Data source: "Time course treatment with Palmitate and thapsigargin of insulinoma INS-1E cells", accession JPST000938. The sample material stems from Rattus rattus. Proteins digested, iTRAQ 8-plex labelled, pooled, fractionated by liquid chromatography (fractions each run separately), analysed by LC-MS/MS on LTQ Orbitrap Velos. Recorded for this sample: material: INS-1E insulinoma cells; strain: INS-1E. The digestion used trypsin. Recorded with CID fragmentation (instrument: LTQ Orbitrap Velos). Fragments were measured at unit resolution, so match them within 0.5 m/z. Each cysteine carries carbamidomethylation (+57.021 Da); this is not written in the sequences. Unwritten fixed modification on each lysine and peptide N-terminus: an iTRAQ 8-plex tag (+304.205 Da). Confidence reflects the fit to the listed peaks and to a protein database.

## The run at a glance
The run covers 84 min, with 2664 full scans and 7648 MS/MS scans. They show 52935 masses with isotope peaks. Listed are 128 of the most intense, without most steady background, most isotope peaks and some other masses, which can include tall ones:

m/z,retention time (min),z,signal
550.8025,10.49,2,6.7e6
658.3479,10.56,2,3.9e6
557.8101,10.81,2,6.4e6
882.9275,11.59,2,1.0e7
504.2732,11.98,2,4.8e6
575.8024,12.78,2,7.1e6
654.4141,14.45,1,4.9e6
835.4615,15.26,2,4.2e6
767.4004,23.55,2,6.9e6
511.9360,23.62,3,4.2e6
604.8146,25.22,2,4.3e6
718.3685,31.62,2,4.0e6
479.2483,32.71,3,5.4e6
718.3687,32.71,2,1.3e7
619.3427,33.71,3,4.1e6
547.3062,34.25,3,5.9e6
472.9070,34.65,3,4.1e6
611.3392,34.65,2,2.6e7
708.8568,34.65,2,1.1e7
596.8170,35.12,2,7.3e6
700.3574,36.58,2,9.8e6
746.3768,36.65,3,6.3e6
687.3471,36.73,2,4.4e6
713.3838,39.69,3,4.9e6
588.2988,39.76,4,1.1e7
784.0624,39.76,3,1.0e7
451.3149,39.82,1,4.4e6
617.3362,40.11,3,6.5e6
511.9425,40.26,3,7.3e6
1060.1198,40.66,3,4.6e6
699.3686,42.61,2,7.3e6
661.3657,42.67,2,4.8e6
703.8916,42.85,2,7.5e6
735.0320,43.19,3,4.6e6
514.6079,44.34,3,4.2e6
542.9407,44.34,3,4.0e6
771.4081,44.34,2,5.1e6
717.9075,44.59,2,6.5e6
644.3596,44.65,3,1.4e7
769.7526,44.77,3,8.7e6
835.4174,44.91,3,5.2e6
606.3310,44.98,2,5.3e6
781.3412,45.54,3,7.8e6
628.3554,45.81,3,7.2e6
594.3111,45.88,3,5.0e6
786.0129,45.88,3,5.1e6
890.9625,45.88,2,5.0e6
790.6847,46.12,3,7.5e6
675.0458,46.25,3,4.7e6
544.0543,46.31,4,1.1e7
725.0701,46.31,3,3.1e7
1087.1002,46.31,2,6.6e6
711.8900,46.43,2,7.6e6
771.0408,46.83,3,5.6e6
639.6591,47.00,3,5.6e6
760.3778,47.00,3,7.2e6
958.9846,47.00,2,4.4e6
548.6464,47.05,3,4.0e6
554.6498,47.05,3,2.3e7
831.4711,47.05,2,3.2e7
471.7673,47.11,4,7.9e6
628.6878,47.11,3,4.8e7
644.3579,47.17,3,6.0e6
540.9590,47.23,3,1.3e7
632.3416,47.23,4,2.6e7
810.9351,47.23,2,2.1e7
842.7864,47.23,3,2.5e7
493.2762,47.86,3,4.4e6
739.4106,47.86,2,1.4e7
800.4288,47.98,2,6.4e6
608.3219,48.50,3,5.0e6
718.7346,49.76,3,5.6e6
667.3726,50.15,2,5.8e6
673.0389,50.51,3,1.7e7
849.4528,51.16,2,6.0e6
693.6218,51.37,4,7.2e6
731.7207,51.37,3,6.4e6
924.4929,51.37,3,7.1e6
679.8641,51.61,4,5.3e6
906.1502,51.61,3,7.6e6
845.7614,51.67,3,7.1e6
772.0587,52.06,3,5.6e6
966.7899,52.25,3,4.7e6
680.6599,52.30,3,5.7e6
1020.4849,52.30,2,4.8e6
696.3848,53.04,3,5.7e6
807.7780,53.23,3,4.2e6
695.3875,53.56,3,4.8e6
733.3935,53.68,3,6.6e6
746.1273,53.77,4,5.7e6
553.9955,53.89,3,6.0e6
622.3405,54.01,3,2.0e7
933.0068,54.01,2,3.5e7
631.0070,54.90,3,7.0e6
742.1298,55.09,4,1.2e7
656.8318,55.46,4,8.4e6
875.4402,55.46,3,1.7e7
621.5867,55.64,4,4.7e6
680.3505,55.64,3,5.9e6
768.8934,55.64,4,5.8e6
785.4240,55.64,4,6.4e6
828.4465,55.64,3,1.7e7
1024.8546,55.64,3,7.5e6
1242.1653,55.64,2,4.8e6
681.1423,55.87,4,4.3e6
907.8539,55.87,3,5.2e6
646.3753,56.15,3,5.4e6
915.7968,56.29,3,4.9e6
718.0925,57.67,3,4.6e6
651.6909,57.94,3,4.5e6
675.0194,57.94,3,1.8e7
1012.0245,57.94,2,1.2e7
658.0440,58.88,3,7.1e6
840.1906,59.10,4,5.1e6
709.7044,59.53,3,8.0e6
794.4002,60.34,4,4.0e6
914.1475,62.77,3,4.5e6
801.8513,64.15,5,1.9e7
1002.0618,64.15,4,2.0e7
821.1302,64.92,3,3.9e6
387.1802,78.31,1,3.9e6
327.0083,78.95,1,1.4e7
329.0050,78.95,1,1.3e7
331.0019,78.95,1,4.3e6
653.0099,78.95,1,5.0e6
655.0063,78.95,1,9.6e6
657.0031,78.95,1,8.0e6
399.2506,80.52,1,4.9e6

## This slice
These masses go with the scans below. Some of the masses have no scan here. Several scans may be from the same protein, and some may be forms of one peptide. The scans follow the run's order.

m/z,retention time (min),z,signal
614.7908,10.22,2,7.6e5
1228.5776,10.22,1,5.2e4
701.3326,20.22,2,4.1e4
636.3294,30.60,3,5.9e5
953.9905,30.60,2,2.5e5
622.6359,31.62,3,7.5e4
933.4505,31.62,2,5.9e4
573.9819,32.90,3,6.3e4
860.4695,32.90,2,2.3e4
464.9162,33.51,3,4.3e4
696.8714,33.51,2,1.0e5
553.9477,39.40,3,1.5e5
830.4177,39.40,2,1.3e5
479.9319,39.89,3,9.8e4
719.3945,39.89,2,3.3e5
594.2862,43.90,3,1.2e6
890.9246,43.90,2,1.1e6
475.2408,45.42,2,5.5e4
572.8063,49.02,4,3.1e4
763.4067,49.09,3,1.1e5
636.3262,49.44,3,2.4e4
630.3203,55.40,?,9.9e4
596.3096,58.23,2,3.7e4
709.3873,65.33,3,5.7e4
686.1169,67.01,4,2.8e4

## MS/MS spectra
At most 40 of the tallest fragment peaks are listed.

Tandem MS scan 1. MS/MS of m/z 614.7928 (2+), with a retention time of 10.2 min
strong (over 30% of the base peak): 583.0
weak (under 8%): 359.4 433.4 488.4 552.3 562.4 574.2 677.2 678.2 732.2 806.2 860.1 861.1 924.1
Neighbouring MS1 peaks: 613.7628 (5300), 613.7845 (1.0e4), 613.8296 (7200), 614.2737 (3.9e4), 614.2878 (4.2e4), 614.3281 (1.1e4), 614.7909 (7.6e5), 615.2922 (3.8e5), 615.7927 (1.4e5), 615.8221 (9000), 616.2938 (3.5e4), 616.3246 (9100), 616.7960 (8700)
Sequences that fit:
1. QEDETM(ox)R	90%
Peak identities:
mz,ion
552.3,y4
433.4,b1
677.2,b3
678.2,b3+i

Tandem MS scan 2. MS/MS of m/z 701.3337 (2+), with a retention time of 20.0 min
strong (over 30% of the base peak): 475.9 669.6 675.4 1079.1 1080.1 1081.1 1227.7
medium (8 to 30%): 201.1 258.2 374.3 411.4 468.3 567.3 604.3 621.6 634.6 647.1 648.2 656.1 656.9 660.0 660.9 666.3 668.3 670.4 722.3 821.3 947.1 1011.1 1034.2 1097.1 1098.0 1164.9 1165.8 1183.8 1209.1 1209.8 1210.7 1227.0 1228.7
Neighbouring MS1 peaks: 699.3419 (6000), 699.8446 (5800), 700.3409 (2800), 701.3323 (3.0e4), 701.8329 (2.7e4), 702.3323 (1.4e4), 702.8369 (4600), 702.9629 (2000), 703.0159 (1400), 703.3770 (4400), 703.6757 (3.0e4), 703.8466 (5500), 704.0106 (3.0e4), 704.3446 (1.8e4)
Sequences that fit: unassigned

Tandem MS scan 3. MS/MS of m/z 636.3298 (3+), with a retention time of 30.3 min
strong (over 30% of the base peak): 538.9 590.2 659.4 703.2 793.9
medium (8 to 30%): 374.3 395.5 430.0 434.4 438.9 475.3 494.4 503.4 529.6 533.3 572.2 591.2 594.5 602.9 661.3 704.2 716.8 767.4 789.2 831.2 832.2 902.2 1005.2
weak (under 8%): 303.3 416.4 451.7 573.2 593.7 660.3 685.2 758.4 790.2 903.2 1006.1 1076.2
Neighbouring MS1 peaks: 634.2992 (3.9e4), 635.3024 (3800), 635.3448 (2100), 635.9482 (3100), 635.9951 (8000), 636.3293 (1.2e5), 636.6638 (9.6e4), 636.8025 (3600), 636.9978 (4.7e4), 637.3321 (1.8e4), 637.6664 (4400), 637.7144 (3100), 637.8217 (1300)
Sequences that fit:
1. EVQQSEAQIDTAQR	99%
Peak identities:
mz,ion
374.3,y3
475.3,y4
590.2,y5
703.2,y6
831.2,y7
416.4,y7^2
902.2,y8
451.7,y8^2
533.3,b2
661.3,b3
789.2,b4
503.4,b6^2
538.9,b7^2
602.9,b8^2
659.4,b9^2
716.8,b10^2
767.4,b11^2
572.2,y5-18
685.2,y6-18
529.6,b7-18^2
593.7,b8-18^2
758.4,b11-18^2
793.9,b12-18^2
591.2,y5+i
704.2,y6+i
790.2,b4+i
832.2,y7+i
903.2,y8+i

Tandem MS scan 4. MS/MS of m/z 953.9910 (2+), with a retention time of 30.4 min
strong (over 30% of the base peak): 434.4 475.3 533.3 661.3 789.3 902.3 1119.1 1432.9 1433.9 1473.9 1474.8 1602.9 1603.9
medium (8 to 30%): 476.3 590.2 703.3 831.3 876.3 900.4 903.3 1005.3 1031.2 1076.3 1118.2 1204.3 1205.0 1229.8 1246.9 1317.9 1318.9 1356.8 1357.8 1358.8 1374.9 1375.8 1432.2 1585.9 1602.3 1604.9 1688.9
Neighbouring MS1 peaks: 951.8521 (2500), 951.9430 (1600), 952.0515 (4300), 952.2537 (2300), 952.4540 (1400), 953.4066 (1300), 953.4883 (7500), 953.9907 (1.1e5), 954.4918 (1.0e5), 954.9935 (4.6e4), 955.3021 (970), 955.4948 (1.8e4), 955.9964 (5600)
Same neutral mass as scan 3, at another charge and at about the same time. Shared peaks include that scan's b2, b3, b4, y4, y5, y6, y7 and y8.
Sequences that fit:
1. EVQQSEAQIDTAQR	99%
Peak identities:
mz,ion
475.3,y4
590.2,y5
703.3,y6
831.3,y7
902.3,y8
1246.9,y11
1374.9,y12
1473.9,y13
434.4,b1
533.3,b2
661.3,b3
789.3,b4
876.3,b5
1317.9,b9
1432.9,b10
1356.8,y12-18
1357.8,y12-17
476.3,y4+i
903.3,y8+i
1318.9,b9+i
1358.8,y12-17+i
1375.8,y12+i
1433.9,b10+i
1474.8,y13+i

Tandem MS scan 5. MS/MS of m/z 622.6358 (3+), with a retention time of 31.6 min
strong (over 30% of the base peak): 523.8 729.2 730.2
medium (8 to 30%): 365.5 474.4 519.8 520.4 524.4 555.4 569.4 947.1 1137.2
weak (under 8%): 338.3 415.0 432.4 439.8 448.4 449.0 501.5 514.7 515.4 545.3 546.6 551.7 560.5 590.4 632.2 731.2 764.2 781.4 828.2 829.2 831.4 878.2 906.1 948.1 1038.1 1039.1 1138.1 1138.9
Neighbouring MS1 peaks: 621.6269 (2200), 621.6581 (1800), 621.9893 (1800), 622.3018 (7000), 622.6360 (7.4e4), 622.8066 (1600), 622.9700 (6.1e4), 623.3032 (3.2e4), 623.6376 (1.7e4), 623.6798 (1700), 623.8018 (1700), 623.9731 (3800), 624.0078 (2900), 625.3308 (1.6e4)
Sequences that fit:
1. SEDQNCVPSLQER	99%
Peak identities:
mz,ion
632.2,y5
729.2,y6
365.5,y6^2
828.2,y7
551.7,y9^2
764.2,b4
878.2,b5
1038.1,b6
519.8,b6^2
1137.2,b7
569.4,b7^2
730.2,y6+i
829.2,y7+i
1039.1,b6+i
1138.1,b7+i

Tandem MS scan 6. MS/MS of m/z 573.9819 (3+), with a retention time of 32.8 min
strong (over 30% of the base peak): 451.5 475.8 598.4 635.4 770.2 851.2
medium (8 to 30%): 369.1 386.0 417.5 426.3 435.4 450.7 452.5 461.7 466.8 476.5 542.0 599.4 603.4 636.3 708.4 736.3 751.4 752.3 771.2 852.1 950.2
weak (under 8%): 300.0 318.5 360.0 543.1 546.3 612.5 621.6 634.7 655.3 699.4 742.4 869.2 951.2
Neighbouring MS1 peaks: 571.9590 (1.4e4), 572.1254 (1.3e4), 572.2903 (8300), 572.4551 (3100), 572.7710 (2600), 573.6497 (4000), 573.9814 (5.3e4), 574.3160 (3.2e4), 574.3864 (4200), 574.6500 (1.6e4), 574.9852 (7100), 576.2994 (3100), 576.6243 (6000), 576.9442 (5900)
Sequences that fit:
1. STAATDVN(deam)GFK	98%
Peak identities:
mz,ion
451.5,y1
598.4,y2
655.3,y3
770.2,y4
869.2,y5
435.4,y5^2
736.3,b5
369.1,b5^2
851.2,b6
426.3,b6^2
950.2,b7
475.8,b7^2
752.3,y4-18
546.3,b3-18
466.8,b7-18^2
635.4,b10^2 or b4
452.5,y1+i
599.4,y2+i
771.2,y4+i
852.1,b6+i
951.2,b7+i

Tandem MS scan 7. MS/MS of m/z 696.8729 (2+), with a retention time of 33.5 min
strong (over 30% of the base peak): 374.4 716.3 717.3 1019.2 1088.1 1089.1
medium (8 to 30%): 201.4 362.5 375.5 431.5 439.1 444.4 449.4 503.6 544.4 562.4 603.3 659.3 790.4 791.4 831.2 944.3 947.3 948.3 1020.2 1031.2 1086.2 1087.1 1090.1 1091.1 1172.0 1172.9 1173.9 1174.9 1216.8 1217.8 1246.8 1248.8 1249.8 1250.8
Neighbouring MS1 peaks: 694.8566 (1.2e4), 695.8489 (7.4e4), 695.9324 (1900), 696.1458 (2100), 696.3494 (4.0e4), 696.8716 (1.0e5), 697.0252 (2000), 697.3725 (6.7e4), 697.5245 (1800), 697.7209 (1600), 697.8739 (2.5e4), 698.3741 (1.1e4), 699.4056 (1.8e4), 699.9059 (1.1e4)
Sequences that fit:
1. GSLDLGGDAAGR	99%
Peak identities:
mz,ion
374.4,y4
603.3,y7
716.3,y8
831.2,y9
944.3,y10
1031.2,y11
449.4,b2
562.4,b3
790.4,b5
1019.2,b8
544.4,b3-18
659.3,b4-18
375.5,y4+i
717.3,y8+i
1020.2,b8+i

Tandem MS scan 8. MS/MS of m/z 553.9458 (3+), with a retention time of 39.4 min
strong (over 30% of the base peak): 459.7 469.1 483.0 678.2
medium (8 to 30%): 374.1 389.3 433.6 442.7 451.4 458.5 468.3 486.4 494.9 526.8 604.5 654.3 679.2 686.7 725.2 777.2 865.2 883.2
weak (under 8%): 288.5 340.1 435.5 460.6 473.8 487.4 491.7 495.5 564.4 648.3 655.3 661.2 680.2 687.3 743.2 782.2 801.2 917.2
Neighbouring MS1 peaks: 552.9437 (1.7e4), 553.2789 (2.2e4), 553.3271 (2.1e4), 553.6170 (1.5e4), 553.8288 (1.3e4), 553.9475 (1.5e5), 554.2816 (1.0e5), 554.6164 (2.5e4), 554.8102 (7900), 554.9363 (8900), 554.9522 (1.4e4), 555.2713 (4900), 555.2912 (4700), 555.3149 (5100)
Sequences that fit:
1. YADAGTVQDM(ox)LR	99%
Peak identities:
mz,ion
678.2,y5
777.2,y6
389.3,y6^2
654.3,b3
725.2,b4
782.2,b5
883.2,b6
442.7,b6^2
491.7,b7^2
686.7,b10^2
743.2,b11^2
661.2,y5-17
494.9,y9-18^2
483.0,b7-18^2
604.5,b9-18^2
468.3,y8^2 or b1
655.3,b3+i
679.2,y5+i

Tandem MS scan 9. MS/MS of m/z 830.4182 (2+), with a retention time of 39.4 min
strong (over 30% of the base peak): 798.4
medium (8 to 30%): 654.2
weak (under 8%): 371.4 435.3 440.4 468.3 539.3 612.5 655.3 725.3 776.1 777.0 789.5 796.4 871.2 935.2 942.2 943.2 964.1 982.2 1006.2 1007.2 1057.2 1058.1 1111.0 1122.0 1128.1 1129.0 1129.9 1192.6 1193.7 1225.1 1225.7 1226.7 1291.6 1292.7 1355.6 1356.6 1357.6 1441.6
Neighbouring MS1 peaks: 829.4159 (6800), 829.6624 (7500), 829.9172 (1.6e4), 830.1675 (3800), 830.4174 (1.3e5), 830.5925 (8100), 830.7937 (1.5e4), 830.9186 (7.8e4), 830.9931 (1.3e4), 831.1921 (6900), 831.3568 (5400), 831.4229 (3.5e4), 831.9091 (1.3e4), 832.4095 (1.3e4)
Sequences that fit:
1. YADAGTVQDM(ox)LR	99%
Peak identities:
mz,ion
435.3,y3
1192.6,y11
468.3,b1
539.3,b2
654.2,b3
725.3,b4
1225.7,b9
1355.6,b10-17
655.3,b3+i
1193.7,y11+i
1226.7,b9+i
1356.6,b10-17+i

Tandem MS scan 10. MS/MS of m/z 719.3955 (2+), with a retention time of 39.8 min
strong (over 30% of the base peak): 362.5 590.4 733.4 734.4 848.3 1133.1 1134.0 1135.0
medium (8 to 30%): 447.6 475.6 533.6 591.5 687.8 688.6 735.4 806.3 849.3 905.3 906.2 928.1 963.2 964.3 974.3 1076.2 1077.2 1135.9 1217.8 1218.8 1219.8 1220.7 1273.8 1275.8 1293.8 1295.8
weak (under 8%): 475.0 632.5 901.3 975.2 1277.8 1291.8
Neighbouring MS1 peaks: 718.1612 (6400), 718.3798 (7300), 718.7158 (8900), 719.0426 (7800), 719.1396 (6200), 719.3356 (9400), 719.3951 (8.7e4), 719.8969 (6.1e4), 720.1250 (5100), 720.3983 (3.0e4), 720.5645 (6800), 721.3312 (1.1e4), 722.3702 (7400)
Sequences that fit:
1. GLDDTVSIASR	99%
Peak identities:
mz,ion
632.5,y6
733.4,y7
848.3,y8
963.2,y9
362.5,b1
475.0,b2
590.4,b3
806.3,b5
905.3,b6
591.5,b3+i
734.4,y7+i
849.3,y8+i
906.2,b6+i
964.3,y9+i

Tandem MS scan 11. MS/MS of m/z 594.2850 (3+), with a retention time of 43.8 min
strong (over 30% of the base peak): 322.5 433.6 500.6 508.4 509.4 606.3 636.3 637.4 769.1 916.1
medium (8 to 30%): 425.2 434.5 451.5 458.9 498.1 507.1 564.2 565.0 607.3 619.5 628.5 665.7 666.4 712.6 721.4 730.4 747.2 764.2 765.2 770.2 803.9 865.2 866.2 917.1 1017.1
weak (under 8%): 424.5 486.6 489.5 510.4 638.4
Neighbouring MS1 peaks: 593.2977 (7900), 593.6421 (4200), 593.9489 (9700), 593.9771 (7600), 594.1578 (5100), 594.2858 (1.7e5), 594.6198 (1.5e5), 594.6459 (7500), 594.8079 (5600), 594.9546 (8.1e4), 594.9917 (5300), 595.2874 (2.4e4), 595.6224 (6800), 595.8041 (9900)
Sequences that fit:
1. EGDYFTQQGEFR	99%
Peak identities:
mz,ion
508.4,y4
636.3,y5
764.2,y6
433.6,y7^2
507.1,y8^2
606.3,b3
458.9,b5^2
730.4,b10^2
803.9,b11^2
424.5,y7-18^2
500.6,b6-18^2
564.2,b7-18^2
628.5,b8-18^2
721.4,b10-18^2
607.3,b3+i
765.2,y6+i

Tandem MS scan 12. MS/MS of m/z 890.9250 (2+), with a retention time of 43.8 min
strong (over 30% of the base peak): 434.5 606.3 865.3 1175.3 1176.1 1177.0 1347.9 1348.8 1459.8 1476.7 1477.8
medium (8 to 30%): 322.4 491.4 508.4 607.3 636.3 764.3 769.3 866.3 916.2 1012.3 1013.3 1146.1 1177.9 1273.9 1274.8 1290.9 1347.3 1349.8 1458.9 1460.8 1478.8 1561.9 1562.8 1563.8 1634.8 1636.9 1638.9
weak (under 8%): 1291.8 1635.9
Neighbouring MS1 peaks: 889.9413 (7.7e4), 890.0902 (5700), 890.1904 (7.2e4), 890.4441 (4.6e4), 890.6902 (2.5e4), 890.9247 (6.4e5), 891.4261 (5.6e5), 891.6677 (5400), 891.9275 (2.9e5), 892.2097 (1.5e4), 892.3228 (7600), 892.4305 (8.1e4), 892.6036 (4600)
The same neutral mass as scan 11, in a different charge state and at about the same time. Shared peaks include that scan's b3, y4, y5 and y6.
Sequences that fit:
1. EGDYFTQQGEFR	99%
Peak identities:
mz,ion
322.4,y2
508.4,y4
636.3,y5
764.3,y6
865.3,y7
1012.3,y8
1175.3,y9
1347.9,y11
434.5,b1
491.4,b2
606.3,b3
769.3,b4
916.2,b5
1459.8,b10
607.3,b3+i
866.3,y7+i
1013.3,y8+i
1348.8,y11+i
1460.8,b10+i

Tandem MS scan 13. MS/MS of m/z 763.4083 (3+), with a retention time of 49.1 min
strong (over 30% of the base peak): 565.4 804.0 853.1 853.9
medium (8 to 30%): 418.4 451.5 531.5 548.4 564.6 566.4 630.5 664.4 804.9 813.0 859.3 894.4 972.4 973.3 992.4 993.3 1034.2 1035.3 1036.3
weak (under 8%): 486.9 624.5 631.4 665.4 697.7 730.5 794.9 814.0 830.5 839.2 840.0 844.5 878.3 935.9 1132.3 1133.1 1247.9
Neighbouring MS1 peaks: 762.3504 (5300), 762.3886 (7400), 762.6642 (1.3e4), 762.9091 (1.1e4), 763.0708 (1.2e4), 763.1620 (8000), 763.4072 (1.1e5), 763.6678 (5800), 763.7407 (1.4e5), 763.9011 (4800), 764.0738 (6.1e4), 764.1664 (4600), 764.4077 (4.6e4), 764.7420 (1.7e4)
Sequences that fit:
1. ILVDNLCDM(ox)ETVNK	99%
Peak identities:
mz,ion
451.5,y1
565.4,y2
664.4,y3
894.4,y5
935.9,y13^2
418.4,b1
531.5,b2
630.5,b3
1247.9,b8
624.5,b8^2
813.0,b11^2
548.4,y2-17
804.0,b11-18^2
566.4,y2+i
631.4,b3+i
665.4,y3+i

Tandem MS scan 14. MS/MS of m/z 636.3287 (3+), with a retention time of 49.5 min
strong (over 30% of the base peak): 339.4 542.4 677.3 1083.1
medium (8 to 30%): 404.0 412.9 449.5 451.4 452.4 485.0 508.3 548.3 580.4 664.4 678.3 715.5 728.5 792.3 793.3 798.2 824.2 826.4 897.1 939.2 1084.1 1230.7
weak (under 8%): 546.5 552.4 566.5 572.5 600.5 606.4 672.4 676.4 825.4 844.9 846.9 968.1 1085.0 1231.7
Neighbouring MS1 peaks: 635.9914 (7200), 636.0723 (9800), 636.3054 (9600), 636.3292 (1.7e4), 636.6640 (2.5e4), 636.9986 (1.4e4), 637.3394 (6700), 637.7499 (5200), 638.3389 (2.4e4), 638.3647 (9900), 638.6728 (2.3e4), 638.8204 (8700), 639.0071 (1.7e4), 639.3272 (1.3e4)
Sequences that fit:
1. FDACVADFPEK	99%
Peak identities:
mz,ion
451.4,y1
580.4,y2
677.3,y3
339.4,y3^2
824.2,y4
412.9,y4^2
939.2,y5
728.5,y10^2
798.2,b4
897.1,b5
449.5,b5^2
968.1,b6
485.0,b6^2
1083.1,b7
542.4,b7^2
664.4,b9^2
452.4,y1+i
678.3,y3+i
825.4,y4+i
1084.1,b7+i

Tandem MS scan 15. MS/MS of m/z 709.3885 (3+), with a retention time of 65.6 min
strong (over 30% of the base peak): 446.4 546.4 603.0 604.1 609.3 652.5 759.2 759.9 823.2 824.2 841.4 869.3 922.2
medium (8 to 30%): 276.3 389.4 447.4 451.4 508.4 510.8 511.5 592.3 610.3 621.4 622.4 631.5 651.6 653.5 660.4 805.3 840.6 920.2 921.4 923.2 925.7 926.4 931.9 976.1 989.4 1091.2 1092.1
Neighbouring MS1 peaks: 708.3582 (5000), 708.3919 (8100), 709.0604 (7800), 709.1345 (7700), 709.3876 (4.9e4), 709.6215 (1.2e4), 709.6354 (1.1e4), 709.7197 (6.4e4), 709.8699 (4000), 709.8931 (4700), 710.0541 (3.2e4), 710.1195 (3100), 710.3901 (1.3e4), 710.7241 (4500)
Sequences that fit:
1. TADPLW(diox)ALVDVYGLTR	85%
Peak identities:
mz,ion
276.3,y2
389.4,y3
446.4,y4
609.3,y5
823.2,y7
922.2,y8
592.3,b3
546.4,b7^2
603.0,b8^2
652.5,b9^2
841.4,b12^2
869.3,b13^2
926.4,b14^2
759.2,b11^2 or y13-18^2
447.4,y4+i
610.3,y5+i
824.2,y7+i
923.2,y8+i

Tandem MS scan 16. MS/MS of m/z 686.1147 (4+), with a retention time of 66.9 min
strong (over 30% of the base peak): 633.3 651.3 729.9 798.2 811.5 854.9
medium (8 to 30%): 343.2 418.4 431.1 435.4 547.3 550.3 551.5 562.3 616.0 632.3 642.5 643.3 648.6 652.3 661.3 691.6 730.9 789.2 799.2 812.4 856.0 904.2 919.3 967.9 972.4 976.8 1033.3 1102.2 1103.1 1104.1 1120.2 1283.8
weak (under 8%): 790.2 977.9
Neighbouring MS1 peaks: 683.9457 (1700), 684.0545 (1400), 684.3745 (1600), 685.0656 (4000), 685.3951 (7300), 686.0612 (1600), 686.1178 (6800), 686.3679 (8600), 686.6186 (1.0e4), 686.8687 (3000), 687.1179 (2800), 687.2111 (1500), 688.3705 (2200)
Sequences that fit:
1. LEELDESYVEKFTDFLR	99%
Peak identities:
mz,ion
435.4,y3
550.3,y4
651.3,y5
798.2,y6
616.0,y7^2
729.9,y9^2
811.5,y10^2
854.9,y11^2
919.3,y12^2
976.8,y13^2
418.4,b1
547.3,b2
789.2,b4
642.5,b8^2
691.6,b9^2
972.4,b11^2
633.3,b8-18^2 or y5-18
1033.3,b6 or y14^2
652.3,y5+i
790.2,b4+i
799.2,y6+i

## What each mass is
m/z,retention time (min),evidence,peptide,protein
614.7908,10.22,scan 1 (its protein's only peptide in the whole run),QEDETM(ox)R,Actin-related protein 2/3 complex subunit 3 (A6J198) (rests on one peptide)
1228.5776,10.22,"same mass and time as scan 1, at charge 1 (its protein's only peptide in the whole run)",QEDETM(ox)R,Actin-related protein 2/3 complex subunit 3 (A6J198) (rests on one peptide)
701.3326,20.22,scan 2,unassigned,-
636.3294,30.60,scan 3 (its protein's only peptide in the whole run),EVQQSEAQIDTAQR,Ddx27 (rests on one peptide)
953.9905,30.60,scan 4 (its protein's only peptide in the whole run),EVQQSEAQIDTAQR,Ddx27 (rests on one peptide)
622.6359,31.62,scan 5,SEDQNCVPSLQER,Prrc2b
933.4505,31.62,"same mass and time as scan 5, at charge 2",SEDQNCVPSLQER,Prrc2b
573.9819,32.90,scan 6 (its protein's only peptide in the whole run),STAATDVN(deam)GFK,Otud4 (rests on one peptide)
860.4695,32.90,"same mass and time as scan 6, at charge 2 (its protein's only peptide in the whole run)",STAATDVN(deam)GFK,Otud4 (rests on one peptide)
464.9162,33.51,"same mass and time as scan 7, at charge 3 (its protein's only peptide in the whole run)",GSLDLGGDAAGR,Hnrnpu (rests on one peptide)
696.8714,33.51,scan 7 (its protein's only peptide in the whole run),GSLDLGGDAAGR,Hnrnpu (rests on one peptide)
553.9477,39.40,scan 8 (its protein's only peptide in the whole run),YADAGTVQDM(ox)LR,Cog1 (rests on one peptide)
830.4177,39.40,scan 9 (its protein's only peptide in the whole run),YADAGTVQDM(ox)LR,Cog1 (rests on one peptide)
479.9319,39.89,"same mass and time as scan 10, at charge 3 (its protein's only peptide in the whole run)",GLDDTVSIASR,Spen (rests on one peptide)
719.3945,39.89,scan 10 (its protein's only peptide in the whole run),GLDDTVSIASR,Spen (rests on one peptide)
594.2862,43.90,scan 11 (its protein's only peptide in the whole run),EGDYFTQQGEFR,Stt3b (rests on one peptide)
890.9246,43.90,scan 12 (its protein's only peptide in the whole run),EGDYFTQQGEFR,Stt3b (rests on one peptide)
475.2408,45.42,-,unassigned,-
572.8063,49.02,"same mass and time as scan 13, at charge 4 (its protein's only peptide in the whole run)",ILVDNLCDM(ox)ETVNK,Ppp1r12a (rests on one peptide)
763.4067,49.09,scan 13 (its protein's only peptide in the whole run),ILVDNLCDM(ox)ETVNK,Ppp1r12a (rests on one peptide)
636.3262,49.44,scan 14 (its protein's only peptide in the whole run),FDACVADFPEK,Snx17 (rests on one peptide)
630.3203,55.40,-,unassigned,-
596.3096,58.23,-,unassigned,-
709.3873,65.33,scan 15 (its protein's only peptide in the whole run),TADPLW(diox)ALVDVYGLTR,Neurl1 (rests on one peptide)
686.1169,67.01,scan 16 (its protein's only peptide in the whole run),LEELDESYVEKFTDFLR,Xpo6 (rests on one peptide)